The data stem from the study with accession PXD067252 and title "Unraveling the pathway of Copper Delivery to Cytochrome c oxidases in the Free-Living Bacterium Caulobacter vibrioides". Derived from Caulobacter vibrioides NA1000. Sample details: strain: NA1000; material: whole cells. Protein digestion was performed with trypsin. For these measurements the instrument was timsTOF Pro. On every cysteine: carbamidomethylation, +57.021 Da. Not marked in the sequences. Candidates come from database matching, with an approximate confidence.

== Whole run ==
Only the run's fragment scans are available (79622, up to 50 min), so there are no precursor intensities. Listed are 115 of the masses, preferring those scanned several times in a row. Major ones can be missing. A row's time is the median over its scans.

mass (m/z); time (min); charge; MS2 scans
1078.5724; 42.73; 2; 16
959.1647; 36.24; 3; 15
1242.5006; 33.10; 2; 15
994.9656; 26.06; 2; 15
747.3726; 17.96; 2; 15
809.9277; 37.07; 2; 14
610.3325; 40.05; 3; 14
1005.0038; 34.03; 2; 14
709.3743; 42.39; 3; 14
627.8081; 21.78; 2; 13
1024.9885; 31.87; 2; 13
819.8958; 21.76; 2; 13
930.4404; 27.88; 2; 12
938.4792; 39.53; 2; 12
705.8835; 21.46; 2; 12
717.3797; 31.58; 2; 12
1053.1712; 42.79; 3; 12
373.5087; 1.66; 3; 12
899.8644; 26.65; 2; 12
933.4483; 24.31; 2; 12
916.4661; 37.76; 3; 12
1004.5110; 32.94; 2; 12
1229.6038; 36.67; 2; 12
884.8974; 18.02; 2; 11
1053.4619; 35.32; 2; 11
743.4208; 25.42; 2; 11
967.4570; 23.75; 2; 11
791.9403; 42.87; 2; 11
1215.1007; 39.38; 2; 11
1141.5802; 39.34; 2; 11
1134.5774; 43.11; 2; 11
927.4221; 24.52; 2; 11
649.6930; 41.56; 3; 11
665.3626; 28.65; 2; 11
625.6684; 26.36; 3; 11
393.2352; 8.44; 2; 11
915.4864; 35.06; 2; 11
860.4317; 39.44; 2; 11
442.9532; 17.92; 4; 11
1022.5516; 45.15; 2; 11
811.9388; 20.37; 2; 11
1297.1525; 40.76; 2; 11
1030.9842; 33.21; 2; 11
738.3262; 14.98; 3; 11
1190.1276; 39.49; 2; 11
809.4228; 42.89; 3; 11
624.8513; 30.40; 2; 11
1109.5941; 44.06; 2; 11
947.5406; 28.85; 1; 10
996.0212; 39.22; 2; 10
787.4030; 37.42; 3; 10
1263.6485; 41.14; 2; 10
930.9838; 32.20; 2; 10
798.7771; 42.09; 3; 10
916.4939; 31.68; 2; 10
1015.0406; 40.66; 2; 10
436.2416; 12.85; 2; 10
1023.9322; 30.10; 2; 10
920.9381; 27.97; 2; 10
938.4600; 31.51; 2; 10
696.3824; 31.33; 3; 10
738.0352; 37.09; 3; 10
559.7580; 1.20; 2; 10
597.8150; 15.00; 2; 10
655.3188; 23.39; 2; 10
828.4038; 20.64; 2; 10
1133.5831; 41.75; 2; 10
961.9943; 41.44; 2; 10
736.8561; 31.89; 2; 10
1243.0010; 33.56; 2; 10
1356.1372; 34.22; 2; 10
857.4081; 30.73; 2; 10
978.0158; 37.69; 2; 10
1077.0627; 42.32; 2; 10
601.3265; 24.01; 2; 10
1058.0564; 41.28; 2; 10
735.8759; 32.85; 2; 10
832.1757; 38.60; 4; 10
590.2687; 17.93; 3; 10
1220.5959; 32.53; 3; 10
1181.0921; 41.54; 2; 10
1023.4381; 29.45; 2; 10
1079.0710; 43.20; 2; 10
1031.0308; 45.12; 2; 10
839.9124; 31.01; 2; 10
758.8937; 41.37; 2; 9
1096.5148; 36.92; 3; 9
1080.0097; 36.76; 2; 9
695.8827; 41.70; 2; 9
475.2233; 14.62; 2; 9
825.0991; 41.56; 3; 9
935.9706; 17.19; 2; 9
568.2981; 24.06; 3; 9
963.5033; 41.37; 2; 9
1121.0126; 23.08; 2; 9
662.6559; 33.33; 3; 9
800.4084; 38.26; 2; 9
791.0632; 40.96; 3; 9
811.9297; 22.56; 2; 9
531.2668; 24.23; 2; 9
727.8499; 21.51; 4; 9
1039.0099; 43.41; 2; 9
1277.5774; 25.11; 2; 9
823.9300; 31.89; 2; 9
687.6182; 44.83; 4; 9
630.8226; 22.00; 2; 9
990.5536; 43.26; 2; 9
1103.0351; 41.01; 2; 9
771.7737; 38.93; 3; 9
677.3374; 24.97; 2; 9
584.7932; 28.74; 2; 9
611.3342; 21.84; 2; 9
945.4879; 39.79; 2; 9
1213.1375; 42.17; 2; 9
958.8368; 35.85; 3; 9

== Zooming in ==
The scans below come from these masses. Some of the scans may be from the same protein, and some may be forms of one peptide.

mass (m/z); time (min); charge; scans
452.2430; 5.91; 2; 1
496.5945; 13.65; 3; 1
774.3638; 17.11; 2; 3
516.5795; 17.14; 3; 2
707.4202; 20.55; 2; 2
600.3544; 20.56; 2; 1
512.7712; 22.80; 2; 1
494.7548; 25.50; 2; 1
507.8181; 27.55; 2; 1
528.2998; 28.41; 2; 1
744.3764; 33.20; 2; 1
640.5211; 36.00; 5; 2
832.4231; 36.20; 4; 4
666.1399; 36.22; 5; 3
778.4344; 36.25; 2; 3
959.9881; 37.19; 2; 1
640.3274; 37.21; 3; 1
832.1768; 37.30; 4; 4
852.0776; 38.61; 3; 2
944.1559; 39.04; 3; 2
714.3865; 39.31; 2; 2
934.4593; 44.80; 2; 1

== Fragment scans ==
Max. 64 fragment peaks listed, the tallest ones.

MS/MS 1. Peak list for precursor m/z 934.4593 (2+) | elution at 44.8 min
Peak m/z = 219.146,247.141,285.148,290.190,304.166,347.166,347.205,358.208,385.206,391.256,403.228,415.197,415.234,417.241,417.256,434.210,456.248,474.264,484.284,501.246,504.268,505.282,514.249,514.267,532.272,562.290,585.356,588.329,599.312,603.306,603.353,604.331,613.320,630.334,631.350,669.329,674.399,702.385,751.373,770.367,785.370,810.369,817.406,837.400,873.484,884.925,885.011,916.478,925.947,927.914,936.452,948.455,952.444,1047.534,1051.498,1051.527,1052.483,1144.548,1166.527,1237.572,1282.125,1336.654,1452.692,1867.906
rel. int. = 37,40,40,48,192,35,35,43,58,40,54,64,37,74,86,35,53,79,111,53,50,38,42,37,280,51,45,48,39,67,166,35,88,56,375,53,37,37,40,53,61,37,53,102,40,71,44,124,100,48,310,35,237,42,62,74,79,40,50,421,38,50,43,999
Assignment: VFGLDVADVDSFEAVER [confident]
Peak annotations:
1867.906  parent
1237.572  y11
631.350  b6
532.272  b5
952.444  y8
304.166  b3
603.353  a6
916.478  b9
837.400  y7
925.947  parent-NH3++
417.256  b4
474.264  y4
884.925  y16++
603.306  y5
1051.498  y9
385.206  internal-GLDV
403.228  y3
456.248  y4-H2O
817.406  b8
1336.654  y12
1166.527  y10
247.141  b2
219.146  a2
514.267  b5-H2O
702.385  b7

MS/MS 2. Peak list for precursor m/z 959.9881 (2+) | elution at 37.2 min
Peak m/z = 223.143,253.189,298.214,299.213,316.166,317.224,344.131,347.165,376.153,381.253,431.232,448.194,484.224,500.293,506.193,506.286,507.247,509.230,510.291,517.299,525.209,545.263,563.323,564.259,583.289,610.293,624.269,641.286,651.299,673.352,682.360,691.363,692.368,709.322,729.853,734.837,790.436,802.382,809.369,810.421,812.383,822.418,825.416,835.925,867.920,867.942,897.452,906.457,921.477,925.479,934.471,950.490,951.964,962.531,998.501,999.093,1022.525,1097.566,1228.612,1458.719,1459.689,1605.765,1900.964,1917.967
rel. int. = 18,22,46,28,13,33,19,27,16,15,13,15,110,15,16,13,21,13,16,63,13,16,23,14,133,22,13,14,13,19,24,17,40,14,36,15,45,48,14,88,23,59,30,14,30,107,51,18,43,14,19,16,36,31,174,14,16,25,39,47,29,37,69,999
Assignment: ALLYTEMVTSGAVVHGDR [confident]
Peak annotations:
998.501  y10
583.289  y5
484.224  y4
810.421  y8
822.418  b7
897.452  y9
802.382  y15-H2O++
1458.719  y14
298.214  b3
921.477  b8
1228.612  y12
729.853  y14++
867.920  y16++
347.165  y3
1097.566  y11
682.360  y6
507.247  internal-LYTE
673.352  b6-H2O
691.363  b6
1022.525  b9

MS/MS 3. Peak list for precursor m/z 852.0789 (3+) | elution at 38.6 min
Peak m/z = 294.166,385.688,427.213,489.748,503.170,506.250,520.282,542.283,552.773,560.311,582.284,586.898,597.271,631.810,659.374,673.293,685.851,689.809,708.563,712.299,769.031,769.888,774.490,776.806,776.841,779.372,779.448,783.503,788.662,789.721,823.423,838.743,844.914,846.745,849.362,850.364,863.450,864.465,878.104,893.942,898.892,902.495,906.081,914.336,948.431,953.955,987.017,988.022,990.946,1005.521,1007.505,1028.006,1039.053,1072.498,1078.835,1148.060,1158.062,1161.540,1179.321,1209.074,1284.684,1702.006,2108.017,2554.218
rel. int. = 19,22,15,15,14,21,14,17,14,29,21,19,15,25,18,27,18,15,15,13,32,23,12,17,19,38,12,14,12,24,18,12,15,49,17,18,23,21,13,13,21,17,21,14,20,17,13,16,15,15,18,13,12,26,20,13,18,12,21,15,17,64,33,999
Assignment: HRPDYTPHVDCGDFVVVINADK [fairly confident]
Peak annotations:
2554.218  parent
2108.017  b18
560.311  y5
385.688  b6++
506.250  b4
898.892  b15++
948.431  b16++
294.166  b2
659.374  y6
542.283  y5-H2O
849.362  b14++
689.809  b11++
1209.074  y21++

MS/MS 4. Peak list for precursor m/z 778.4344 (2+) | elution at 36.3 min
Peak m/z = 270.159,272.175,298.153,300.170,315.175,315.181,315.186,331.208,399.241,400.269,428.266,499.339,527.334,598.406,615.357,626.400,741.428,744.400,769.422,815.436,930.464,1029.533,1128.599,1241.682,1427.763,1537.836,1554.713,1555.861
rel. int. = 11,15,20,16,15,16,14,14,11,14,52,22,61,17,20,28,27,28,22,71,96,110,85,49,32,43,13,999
Assignment: KWIVVDAENAVVGR [confident]
Peak annotations:
1555.861  parent
1029.533  y10
930.464  y9
1128.599  y11
815.436  y8
527.334  b4
428.266  b3
1241.682  y12
1427.763  y13
626.400  b5
744.400  y7
741.428  b6
769.422  parent-H2O++
499.339  a4
615.357  y6
298.153  b2-NH3
598.406  a5
315.181  b2
331.208  y3
400.269  a3
399.241  internal-WIV

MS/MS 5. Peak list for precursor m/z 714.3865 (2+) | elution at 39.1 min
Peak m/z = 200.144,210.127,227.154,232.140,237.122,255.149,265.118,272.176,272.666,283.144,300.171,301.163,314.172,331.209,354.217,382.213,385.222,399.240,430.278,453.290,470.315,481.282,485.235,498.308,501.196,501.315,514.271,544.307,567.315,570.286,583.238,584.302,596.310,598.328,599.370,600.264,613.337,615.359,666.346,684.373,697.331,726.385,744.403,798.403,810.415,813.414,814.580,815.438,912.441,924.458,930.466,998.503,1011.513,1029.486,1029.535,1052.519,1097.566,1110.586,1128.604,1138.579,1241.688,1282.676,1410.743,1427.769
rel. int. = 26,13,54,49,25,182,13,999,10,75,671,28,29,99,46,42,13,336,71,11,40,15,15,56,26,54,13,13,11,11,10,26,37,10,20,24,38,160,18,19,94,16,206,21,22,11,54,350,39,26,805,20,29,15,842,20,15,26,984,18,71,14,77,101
Compared with scan 4, the neutral mass is about 128.10 Da lighter. Recurring here: scan 4's y3, y6, y7, y8, y9, y10, y11 and y12. Shifted by that mass: that scan's b3 to 300.171 (b2 here), b4 to 399.240 (b3 here), b5 to 498.308 (b4 here), b6 to 613.337 (b5 here).
Assignment: WIVVDAENAVVGR [confident]
Peak annotations:
272.176  a2
1128.604  y11
1029.535  y10
930.466  y9
300.171  b2
815.438  y8
399.240  b3
744.403  y7
615.359  y6
1427.769  parent
331.209  y3
430.278  y4
1241.688  y12
498.308  b4
501.315  y5
232.140  y2
470.315  a4
613.337  b5
314.172  internal-VVD
1110.586  y11-H2O
998.503  b9
684.373  b6
726.385  y7-H2O
1097.566  b10
813.414  b7
598.328  y6-NH3
Likely co-fragmented peptide: TYLQNIPYFDR/2 at m/z 715.36, with b2 265.118, y5 697.331, y6 810.415, y7 924.458, y8 1052.519

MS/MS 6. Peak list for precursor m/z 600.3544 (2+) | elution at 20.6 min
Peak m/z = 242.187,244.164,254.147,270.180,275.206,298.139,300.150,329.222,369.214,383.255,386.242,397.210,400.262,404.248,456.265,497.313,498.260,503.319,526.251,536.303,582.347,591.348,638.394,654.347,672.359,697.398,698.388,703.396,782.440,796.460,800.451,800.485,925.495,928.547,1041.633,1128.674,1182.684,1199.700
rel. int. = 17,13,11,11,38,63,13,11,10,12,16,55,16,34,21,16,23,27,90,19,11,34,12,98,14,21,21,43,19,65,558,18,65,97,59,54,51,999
Assignment: ASLKPAEVEKK [confident]
Peak annotations:
1199.700  parent
800.451  y7
654.347  internal-PAEVEK
928.547  y8
526.251  internal-PAEVE
796.460  b8
925.495  b9
298.139  internal-PAE
1041.633  y9
397.210  internal-PAEV
1128.674  y10
703.396  y6
275.206  y2
591.348  parent-H2O++
404.248  y3
503.319  y4
697.398  b7
456.265  y8-NH3++
782.440  y7-H2O
242.187  internal-LK
400.262  b4
497.313  b5
386.242  y3-H2O
244.164  a3
254.147  b3-H2O

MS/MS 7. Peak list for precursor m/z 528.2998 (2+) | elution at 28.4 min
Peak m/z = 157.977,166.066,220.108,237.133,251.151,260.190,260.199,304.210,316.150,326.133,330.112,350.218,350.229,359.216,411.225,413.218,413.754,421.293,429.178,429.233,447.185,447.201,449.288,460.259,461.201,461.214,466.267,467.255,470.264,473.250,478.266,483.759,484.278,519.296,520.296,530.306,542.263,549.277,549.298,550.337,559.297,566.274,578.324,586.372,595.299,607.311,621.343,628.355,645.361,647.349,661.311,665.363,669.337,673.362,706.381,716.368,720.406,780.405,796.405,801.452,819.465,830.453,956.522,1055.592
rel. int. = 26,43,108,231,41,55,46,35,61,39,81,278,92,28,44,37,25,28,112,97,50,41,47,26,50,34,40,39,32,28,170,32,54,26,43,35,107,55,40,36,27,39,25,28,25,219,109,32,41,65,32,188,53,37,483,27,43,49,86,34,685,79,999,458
Assignment: VHLVESMIK [confident]
Peak annotations:
956.522  y8
819.465  y7
706.381  y6
1055.592  parent
350.218  b3
237.133  b2
607.311  y5
665.363  b6
478.266  y4
429.233  internal-LVES
796.405  b7
647.349  b6-H2O
316.150  internal-VES
449.288  b4
260.199  y2
251.151  internal-HL
550.337  a5
801.452  y7-H2O
421.293  a4
460.259  y4-H2O
519.296  parent-H2O++
578.324  b5

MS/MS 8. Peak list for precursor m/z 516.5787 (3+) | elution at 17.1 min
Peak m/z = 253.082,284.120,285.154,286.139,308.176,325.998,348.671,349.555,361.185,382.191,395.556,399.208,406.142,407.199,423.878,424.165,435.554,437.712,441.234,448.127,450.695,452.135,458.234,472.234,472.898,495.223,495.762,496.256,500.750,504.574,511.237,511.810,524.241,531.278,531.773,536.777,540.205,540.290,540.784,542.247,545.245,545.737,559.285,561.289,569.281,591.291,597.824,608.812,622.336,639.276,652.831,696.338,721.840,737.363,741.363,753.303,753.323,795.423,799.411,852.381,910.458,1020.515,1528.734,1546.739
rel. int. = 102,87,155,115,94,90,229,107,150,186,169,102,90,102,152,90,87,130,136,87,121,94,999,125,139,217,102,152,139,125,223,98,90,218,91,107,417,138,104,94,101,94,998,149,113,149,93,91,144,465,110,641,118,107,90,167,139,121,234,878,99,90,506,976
Assignment: DESHAVNVHTPEGR [confident]
Peak annotations:
458.234  y4
559.285  y5
852.381  b8
696.338  y6
639.276  b6
540.205  b5
348.671  y6++
531.278  y10-H2O++
495.223  b9++
285.154  internal-AVN
496.256  y9-NH3++
361.185  y3
753.323  b7
540.290  y10++
795.423  y7
495.762  y9-H2O++
542.247  y5-NH3
531.773  y10-NH3++
608.812  y11++

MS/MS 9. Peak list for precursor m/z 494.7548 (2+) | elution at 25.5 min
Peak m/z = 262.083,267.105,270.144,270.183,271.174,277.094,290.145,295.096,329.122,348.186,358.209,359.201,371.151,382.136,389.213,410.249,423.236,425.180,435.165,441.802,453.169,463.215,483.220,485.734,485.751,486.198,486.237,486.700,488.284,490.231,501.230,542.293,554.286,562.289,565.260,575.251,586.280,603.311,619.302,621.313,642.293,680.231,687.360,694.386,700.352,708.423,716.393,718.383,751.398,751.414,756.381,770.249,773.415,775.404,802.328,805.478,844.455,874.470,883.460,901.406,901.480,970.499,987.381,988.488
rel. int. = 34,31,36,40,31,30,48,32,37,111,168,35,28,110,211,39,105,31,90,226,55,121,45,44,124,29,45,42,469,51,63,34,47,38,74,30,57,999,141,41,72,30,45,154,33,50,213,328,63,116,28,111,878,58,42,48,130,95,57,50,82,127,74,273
Assignment: SGAGLDVVDR [confident]
Peak annotations:
603.311  y5
773.415  y7
488.284  y4
716.393  y6
389.213  y3
844.455  y8
485.751  parent-H2O++
901.480  y9
501.230  b6
883.460  y9-H2O
586.280  y5-NH3
290.145  y2
483.220  b6-H2O
486.237  parent-NH3++
756.381  y7-NH3

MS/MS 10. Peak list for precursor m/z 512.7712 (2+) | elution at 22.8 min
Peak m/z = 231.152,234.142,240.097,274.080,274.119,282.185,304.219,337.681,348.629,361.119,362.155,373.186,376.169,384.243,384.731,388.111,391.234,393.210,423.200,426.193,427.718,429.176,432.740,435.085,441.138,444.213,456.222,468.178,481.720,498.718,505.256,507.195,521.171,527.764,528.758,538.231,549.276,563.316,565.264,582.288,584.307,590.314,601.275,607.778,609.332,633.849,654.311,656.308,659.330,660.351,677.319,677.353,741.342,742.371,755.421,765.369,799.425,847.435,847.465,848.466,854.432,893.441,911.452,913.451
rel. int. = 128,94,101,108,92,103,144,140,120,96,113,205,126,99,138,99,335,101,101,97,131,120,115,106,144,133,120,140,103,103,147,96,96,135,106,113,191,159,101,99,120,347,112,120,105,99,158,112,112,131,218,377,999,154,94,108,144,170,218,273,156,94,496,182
Assignment: LGLSSM(ox)SVSK [confident]
Peak annotations:
741.342  y7
911.452  y9
590.314  y6-CH4SO
549.276  y5-H2O
654.311  y6
854.432  y8
427.718  y8++
456.222  y9++
234.142  y2
893.441  y9-H2O

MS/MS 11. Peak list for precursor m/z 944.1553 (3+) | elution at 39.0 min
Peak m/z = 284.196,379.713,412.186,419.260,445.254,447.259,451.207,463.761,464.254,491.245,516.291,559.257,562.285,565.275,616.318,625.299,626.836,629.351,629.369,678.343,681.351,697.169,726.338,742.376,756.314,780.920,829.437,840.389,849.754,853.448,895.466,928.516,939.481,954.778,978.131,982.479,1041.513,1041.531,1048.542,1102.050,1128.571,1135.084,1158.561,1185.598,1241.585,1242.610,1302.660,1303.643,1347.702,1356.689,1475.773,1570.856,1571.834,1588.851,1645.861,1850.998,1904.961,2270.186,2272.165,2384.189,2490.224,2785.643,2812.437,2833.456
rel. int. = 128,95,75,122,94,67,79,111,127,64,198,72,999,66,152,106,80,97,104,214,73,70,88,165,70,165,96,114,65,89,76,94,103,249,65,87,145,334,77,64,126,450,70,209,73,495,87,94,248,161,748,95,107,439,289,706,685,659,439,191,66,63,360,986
Assignment: LLGYDPGQHPVAVQLGGSDPAELAQAAR [confident]
Peak annotations:
562.285  b5
1475.773  b14
1904.961  b19
1242.610  y13
1135.084  y23++
1588.851  b15
1041.531  y10
1645.861  b16
1347.702  b13
678.343  y14++
1185.598  y12
516.291  y5
2384.189  y24
742.376  y15++
616.318  b12-NH3++
284.196  b3
1128.571  y11
463.761  y9++
1571.834  b15-NH3
629.369  y6
829.437  y8
379.713  y7++
1570.856  b15-H2O
445.254  y4
1302.660  y26++
895.466  b18++
447.259  b4
849.754  y25+++
491.245  b9++

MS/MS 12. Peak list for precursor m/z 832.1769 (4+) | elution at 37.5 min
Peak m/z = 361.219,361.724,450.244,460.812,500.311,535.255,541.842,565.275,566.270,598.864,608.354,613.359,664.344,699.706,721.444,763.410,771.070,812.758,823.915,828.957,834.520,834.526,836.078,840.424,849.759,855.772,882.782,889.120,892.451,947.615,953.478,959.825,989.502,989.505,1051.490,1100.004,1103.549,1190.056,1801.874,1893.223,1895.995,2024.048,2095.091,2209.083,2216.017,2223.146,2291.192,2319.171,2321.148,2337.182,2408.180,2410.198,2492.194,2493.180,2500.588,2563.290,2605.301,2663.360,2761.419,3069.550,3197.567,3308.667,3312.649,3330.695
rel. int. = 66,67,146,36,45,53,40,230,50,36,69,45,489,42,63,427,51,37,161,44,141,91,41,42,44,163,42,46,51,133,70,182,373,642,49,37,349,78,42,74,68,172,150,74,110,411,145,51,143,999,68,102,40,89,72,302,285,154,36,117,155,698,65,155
Assignment: KQLTHLLIYNNGEHPHQAQNPEVVDFAGR [confident]
Peak annotations:
2337.182  b20
989.505  y9
664.344  y6
763.410  y7
2223.146  b19
1103.549  y10
2563.290  b22
2605.301  y23
565.275  y5
2024.048  b17
823.915  y15-H2O++
3197.567  y28
2095.091  b18
450.244  y4
834.520  b7
947.615  b8
3069.550  y27
2216.017  y20
2493.180  y22 isotope
1190.056  y21++
608.354  b5
1895.995  b16
361.219  b6++
721.444  b6
892.451  y8
2319.171  b20-H2O
1051.490  y19++
1801.874  y16
2492.194  y22
1100.004  y20-NH3++
2761.419  b24

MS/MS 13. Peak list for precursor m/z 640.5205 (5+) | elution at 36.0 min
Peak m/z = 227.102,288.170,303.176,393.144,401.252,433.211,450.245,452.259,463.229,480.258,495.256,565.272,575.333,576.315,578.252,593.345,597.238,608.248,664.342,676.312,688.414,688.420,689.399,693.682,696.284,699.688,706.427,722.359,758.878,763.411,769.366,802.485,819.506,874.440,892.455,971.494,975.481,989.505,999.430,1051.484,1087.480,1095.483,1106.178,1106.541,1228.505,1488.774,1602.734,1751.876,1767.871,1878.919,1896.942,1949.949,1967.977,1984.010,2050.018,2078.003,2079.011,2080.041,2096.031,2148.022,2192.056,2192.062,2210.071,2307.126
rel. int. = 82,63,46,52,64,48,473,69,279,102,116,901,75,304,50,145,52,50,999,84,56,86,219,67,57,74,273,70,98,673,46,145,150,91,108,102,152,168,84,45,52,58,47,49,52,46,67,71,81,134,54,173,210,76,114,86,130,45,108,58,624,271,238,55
Assignment: QLTHLLIYNN(deam)GEHPHQAQNPEVVDFAGR [tentative]; or QLTHLLIYN(deam)NGEHPHQAQNPEVVDFAGR [tentative]; or QLTHLLIYNNGEHPHQAQNPEVVDFAGR selected as M+1 [doubtful]
Peak annotations for the first candidate:
664.342  y6
565.272  y5
763.411  y7
450.245  y4
576.315  b5-NH3
463.229  b4-NH3
706.427  b6
2192.062  b19-H2O
2210.071  b19
689.399  b6-NH3
1967.977  b17
1949.949  b17-H2O
989.505  y9
975.481  b17-H2O++
819.506  b7
802.485  b7-NH3
593.345  b5
1878.919  b16-H2O
2079.011  b18-NH3
495.256  y9++
2096.031  b18
892.455  y8
480.258  b4
971.494  y9-H2O
758.878  b13-H2O++
874.440  y8-H2O
2078.003  b18-H2O
676.312  internal-PHQAQN
227.102  internal-PE
575.333  b5-H2O
452.259  a4
401.252  b7-H2O++
288.170  b5-H2O++
688.414  b6-H2O
2307.126  b20
1896.942  b16
433.211  internal-VDFA
303.176  y3

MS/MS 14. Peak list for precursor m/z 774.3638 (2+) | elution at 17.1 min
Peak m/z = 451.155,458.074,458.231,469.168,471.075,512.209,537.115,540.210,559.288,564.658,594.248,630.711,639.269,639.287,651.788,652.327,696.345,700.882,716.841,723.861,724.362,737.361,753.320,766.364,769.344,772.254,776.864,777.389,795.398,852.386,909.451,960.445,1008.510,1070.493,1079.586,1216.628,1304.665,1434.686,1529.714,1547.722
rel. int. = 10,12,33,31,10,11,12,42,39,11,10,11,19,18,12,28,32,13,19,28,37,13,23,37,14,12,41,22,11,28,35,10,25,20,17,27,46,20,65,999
Same neutral mass as scan 8, in a different charge state and at about the same time. The peaks in common include that scan's b5, b6, b7, b8, y4, y5 and y6.
Assignment: DESHAVNVHTPEGR [confident]
Peak annotations:
1547.722  parent
540.210  b5
559.288  y5
909.451  y8
458.231  y4
696.345  y6
469.168  b4
852.386  b8
652.327  y12++
1216.628  y11
1008.510  y9
753.320  b7
777.389  y7-H2O
716.841  y13++
639.269  b6
795.398  y7
512.209  a5
451.155  b4-H2O

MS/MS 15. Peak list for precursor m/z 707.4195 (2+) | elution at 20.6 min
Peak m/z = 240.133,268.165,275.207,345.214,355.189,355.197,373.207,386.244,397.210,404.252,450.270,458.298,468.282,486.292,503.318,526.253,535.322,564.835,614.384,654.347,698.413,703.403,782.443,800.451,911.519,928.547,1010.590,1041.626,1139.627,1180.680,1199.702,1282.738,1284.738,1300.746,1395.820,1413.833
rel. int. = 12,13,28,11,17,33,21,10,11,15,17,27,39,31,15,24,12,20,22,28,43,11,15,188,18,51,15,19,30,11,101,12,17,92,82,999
Compared with scan 6, this peptide measures about 214.13 Da heavier. The peaks in common include scan 6's y2, y3, y4, y6, y7, y8 and y9. Moved by the same mass: scan 6's b4 to 614.384 (b6 here), b7 to 911.519 (b9 here), b8 to 1010.590 (b10 here), b9 to 1139.627 (b11 here).
Assignment: ITASLKPAEVEKK [confident]
Peak annotations:
1413.833  parent
800.451  y7
1199.702  y11
1300.746  y12
928.547  y8
698.413  parent-H2O++
468.282  b5-H2O
355.197  b4-H2O
486.292  b5
1139.627  b11
275.207  y2
654.347  internal-PAEVEK
458.298  a5
526.253  internal-PAEVE
614.384  b6
373.207  b4
564.835  y10++
1041.626  y9
911.519  b9
782.443  y7-H2O
1010.590  b10
503.318  y4
404.252  y3
268.165  b3-H2O
1282.738  y12-H2O
397.210  internal-PAEV
345.214  a4
703.403  y6
386.244  y3-H2O

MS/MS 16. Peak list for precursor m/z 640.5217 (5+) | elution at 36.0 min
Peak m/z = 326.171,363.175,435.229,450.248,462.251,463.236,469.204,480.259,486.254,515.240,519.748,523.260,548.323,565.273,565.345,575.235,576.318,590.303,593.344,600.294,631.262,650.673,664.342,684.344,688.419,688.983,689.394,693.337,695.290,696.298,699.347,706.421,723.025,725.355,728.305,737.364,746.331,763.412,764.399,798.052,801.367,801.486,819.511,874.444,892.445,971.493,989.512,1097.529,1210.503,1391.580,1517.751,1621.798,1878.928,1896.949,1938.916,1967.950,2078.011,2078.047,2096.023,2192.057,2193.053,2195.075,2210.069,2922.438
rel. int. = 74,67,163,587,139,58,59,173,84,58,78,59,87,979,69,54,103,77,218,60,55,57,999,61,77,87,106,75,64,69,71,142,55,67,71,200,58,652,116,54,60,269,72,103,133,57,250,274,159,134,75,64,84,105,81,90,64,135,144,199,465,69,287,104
Relative to scan 12, the neutral mass is about 127.11 Da lighter. Shared peaks include that scan's y4, y5, y6, y7, y8 and y9. Moved by the same mass: scan 12's b17 to 1896.949 (b16 here), b18 to 1967.950 (b17 here), b19 to 2096.023 (b18 here), b20 to 2210.069 (b19 here).
Assignment: QLTHLLIYNN(deam)GEHPHQAQNPEVVDFAGR [leaning]; or QLTHLLIYN(deam)NGEHPHQAQNPEVVDFAGR [doubtful]
These differ only in where the modification sits.
Peak annotations for the first candidate:
664.342  y6
565.273  y5
763.412  y7
450.248  y4
2193.053  b19-NH3
2210.069  b19
801.486  b7-H2O
989.512  y9
593.344  b5
737.364  b19+++
2192.057  b19-H2O
480.259  b4
2096.023  b18
706.421  b6
462.251  b4-H2O
892.445  y8
689.394  b6-NH3
1896.949  b16
874.444  y8-H2O
576.318  b5-NH3
1967.950  b17
486.254  y9-H2O++
1878.928  b16-H2O
688.419  b6-H2O
590.303  b15+++
1517.751  b13-NH3
326.171  b3-NH3
819.511  b7
699.347  b12++
565.345  a5
2078.011  b18-H2O
469.204  internal-QNPE
523.260  y14+++
463.236  b4-NH3
971.493  y9-H2O

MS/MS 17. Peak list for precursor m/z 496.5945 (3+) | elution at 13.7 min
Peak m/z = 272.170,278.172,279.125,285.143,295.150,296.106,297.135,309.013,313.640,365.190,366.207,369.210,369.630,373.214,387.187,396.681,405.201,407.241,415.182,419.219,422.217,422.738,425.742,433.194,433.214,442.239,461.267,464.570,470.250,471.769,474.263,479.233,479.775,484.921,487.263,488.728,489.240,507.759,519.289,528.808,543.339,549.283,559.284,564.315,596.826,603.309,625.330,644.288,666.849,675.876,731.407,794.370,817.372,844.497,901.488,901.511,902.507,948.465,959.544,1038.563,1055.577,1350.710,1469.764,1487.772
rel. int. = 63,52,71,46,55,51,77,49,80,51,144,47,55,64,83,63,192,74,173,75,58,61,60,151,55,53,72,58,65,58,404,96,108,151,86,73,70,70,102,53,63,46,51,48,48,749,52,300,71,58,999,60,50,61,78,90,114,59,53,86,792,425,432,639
Assignment: HTGHPGGIKETTPR [confident]
Peak annotations:
731.407  y6
1055.577  y10
603.309  y5
1487.772  parent
1350.710  y13
474.263  y4
644.288  b7
405.201  a4
415.182  b4-H2O
433.194  b4
366.207  y6++
479.775  y9++
519.289  y10-H2O++
901.511  y8
1038.563  y10-NH3
313.640  b7-H2O++
666.849  y13-H2O++
507.759  b10++
373.214  y3
272.170  y2
844.497  y7
625.330  y12++
596.826  y11++
549.283  b11-H2O++

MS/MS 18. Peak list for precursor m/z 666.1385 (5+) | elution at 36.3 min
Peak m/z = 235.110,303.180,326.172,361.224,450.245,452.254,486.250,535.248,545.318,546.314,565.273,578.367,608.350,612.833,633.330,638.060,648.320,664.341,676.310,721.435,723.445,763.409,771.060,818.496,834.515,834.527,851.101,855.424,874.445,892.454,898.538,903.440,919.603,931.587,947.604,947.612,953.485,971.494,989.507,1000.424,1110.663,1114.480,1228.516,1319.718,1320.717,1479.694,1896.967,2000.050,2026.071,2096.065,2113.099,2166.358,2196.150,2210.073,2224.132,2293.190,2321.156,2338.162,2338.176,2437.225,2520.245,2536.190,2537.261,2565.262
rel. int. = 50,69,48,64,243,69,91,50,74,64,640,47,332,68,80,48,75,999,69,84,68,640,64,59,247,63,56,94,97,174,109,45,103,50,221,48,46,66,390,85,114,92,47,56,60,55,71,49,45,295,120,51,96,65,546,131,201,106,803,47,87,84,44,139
Compared with scan 12, the neutral mass is about 0.98 Da heavier. Recurring here: scan 12's b7, b8, y4, y5, y6, y7, y8 and y9. Shifted by that mass: scan 12's b16 to 1896.967, b18 to 2096.065, b19 to 2224.132, b20 to 2338.162.
Assignment: KQLTHLLIYNN(deam)GEHPHQAQNPEVVDFAGR [leaning]; or KQLTHLLIYN(deam)NGEHPHQAQNPEVVDFAGR [doubtful]; or KQLTHLLIYNNGEHPHQ(deam)AQNPEVVDFAGR [doubtful]
These differ only in where the modification sits.
Peak annotations for the first candidate:
664.341  y6
565.273  y5
763.409  y7
2224.132  b19
989.507  y9
608.350  b5
2096.065  b18
834.515  b7
450.245  y4
947.604  b8
2321.156  b20-NH3
892.454  y8
1110.663  b9
2338.162  b20
919.603  a8
874.445  y8-H2O
855.424  b22+++
486.250  y9-H2O++
721.435  b6
1896.967  b16
303.180  y3
971.494  y9-H2O
361.224  b6++
326.172  internal-PEV

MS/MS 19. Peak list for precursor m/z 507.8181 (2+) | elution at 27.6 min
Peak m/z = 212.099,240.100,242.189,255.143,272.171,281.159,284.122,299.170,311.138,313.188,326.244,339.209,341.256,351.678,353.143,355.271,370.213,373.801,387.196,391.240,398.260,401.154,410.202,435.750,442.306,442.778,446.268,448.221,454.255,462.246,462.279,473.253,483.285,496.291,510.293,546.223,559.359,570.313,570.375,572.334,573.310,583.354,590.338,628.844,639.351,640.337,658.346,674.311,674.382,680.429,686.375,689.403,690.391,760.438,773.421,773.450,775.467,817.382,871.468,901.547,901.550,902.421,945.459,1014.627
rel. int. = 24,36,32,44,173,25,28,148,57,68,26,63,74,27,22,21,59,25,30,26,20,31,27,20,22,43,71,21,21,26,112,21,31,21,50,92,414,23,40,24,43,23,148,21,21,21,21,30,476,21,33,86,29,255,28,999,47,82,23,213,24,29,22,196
Assignment: LKVDIVTAR [confident]
Peak annotations:
773.450  y7
674.382  y6
559.359  y5
901.547  y8
1014.627  parent
341.256  b3
446.268  y4
242.189  b2

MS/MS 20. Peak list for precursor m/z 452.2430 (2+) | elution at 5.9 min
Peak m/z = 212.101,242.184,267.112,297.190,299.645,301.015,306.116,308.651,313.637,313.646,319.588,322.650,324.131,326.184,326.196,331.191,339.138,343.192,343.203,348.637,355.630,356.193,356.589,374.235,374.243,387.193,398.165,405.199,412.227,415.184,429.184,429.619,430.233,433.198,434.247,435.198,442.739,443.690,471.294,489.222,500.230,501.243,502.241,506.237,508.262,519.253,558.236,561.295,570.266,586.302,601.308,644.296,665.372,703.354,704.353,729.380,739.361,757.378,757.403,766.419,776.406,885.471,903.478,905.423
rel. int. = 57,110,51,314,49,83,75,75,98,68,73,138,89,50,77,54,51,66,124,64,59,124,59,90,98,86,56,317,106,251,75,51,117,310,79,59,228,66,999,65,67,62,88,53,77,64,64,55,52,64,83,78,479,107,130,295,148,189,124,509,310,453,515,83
Compared with scan 17, this peptide measures about 584.29 Da lighter. The peaks in common include scan 17's b4 and b7. Shifted by that mass: that scan's y10 to 471.294 (y5 here), y13 to 766.419 (y8 here).
Assignment: HTGHPGGIK [confident]
Peak annotations:
471.294  y5
903.478  parent
766.419  y8
665.372  y7
405.199  a4
433.198  b4
729.380  a8
415.184  b4-H2O
757.378  b8
739.361  b8-H2O
322.650  b7++
374.243  y4
644.296  b7
313.646  b7-H2O++

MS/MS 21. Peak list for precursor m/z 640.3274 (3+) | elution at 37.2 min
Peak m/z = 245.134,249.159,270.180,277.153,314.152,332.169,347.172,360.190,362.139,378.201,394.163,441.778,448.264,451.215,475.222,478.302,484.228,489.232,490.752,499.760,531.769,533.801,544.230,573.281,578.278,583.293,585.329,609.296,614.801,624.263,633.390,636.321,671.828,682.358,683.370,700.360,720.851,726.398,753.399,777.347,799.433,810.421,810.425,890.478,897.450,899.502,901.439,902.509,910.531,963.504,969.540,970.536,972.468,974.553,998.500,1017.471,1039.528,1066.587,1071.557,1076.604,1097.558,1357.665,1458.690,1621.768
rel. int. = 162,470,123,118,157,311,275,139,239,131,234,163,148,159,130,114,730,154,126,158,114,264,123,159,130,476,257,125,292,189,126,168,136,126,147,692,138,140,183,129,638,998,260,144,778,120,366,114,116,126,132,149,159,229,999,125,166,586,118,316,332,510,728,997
Same neutral mass as scan 2, in a different charge state and at about the same time. Shared peaks include scan 2's y4, y5, y6, y8, y9, y10, y11 and y14.
Assignment: ALLYTEMVTSGAVVHGDR [confident]
Peak annotations:
998.500  y10
810.421  y8
1621.768  y15
897.450  y9
484.228  y4
1458.690  y14
1357.665  y13
583.293  y5
249.159  internal-LY-CO
1097.558  y11
614.801  y12++
347.172  y3
362.139  internal-TEM
394.163  internal-YTE
753.399  y7
499.760  y10++
360.190  internal-LYT-H2O
720.851  y14-H2O++
378.201  internal-LYT
490.752  y10-H2O++
682.358  y6
270.180  internal-AVV
277.153  internal-LY
Likely co-fragmented peptide: LVPAVVDIPAER/2 at m/z 639.87, with y6 700.360, y7 799.433, y9 969.540, y10 1066.587

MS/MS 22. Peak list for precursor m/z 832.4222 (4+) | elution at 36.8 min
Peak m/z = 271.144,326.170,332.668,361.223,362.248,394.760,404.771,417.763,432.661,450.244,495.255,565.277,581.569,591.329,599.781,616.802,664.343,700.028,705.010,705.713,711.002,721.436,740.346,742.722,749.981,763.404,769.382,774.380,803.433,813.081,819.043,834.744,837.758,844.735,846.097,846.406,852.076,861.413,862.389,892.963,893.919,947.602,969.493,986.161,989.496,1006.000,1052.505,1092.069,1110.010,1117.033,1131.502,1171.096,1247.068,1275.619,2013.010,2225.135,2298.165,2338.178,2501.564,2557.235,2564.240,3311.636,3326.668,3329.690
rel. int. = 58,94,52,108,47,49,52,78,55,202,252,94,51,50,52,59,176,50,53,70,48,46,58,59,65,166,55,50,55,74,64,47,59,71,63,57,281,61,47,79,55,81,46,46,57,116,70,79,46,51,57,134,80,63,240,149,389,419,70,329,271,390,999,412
Assignment: KQLTHLLIYNN(deam)GEHPHQAQNPEVVDFAGR [doubtful]; or KQLTHLLIYNNGEHPHQAQN(deam)PEVVDFAGR [doubtful]; or KQLTHLLIYNNGEHPHQAQ(deam)NPEVVDFAGR [doubtful]; or KQLTHLLIYN(deam)NGEHPHQAQNPEVVDFAGR [doubtful]
These differ only in where the modification sits.
Peak annotations for the first candidate:
3326.668  parent
2338.178  b20
2564.240  b22
495.255  y9++
450.244  y4
664.343  y6
763.404  y7
361.223  b6++
326.170  internal-PEV
565.277  y5
947.602  b8
1247.068  y22++
417.763  b7++
989.496  y9
332.668  y6++
591.329  b5-NH3
721.436  b6

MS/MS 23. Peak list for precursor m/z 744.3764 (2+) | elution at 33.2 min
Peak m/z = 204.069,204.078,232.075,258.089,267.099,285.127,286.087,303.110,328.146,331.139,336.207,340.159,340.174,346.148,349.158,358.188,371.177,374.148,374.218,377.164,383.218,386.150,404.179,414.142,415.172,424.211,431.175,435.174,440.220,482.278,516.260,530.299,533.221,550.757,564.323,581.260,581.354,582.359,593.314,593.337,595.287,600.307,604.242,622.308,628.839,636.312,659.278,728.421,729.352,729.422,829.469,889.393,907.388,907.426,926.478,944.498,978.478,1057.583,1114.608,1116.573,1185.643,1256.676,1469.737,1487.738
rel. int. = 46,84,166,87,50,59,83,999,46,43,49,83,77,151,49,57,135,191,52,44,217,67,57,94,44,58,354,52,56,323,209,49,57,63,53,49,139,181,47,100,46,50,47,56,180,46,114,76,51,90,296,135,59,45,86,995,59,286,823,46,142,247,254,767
Assignment: CAAAGIDTFVVHAR [confident]
Peak annotations:
303.110  b3
944.498  y8
1114.608  y10
1487.738  parent
431.175  b5
482.278  y4
829.469  y7
1057.583  y9
1256.676  y12
383.218  y3
374.148  b4
628.839  y12++
232.075  b2
1185.643  y11
581.354  y5
889.393  b9-H2O
659.278  b7
926.478  y8-H2O
204.078  a2
728.421  y6
907.388  b9
564.323  y5-NH3
593.314  y11++

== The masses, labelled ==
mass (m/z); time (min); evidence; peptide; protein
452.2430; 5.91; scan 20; HTGHPGGIK; rplM
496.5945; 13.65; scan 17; HTGHPGGIKETTPR; rplM
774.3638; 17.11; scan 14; DESHAVNVHTPEGR; 2-dehydro-3-deoxygluconokinase (A0A0H3C5K3)
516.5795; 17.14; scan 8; DESHAVNVHTPEGR; 2-dehydro-3-deoxygluconokinase (A0A0H3C5K3)
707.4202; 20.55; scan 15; ITASLKPAEVEKK; rplM
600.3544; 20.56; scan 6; ASLKPAEVEKK; rplM
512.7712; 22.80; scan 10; LGLSSM(ox)SVSK; PurR-family transcriptional regulator (A0A0H3C549)
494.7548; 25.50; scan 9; SGAGLDVVDR; dusA
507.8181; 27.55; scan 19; LKVDIVTAR; rsmG
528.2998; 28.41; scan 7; VHLVESMIK; rsmG
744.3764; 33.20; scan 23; CAAAGIDTFVVHAR; dusA
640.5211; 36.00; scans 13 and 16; QLTHLLIYNN(deam)GEHPHQAQNPEVVDFAGR (site uncertain); rplM
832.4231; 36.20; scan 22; KQLTHLLIYNN(deam)GEHPHQAQNPEVVDFAGR (site uncertain); rplM
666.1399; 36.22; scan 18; KQLTHLLIYNN(deam)GEHPHQAQNPEVVDFAGR (site uncertain); rplM
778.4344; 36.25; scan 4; KWIVVDAENAVVGR; rplM
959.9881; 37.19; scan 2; ALLYTEMVTSGAVVHGDR; dusA
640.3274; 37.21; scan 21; ALLYTEMVTSGAVVHGDR; dusA
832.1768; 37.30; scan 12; KQLTHLLIYNNGEHPHQAQNPEVVDFAGR; rplM
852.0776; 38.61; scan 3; HRPDYTPHVDCGDFVVVINADK; rplM
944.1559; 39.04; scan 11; LLGYDPGQHPVAVQLGGSDPAELAQAAR; dusA
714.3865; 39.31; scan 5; WIVVDAENAVVGR; rplM
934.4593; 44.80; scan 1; VFGLDVADVDSFEAVER; dusA

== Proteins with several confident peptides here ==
- Scans 1, 2, 9, 11, 21 and 23: 5 peptides of tRNA-dihydrouridine(20/20a) synthase (dusA, A0A0H3C7X0). These scans cover residues 36-53, 56-83, 159-172, 250-266 and 312-321 of its 341 residues.
- Scans 3, 4, 5, 6, 12, 13, 15, 16, 17, 18, 20 and 22: 9 peptides of Large ribosomal subunit protein uL13 (rplM, A0A0H3C7X8). These scans cover residues 4-29, 42-63, 79-92 and 121-149 of its 157 residues.
- Scans 7 and 19: 2 peptides of Ribosomal RNA small subunit methyltransferase G (rsmG, B8GW32). These scans cover residues 104-112 and 140-148 of its 216 residues.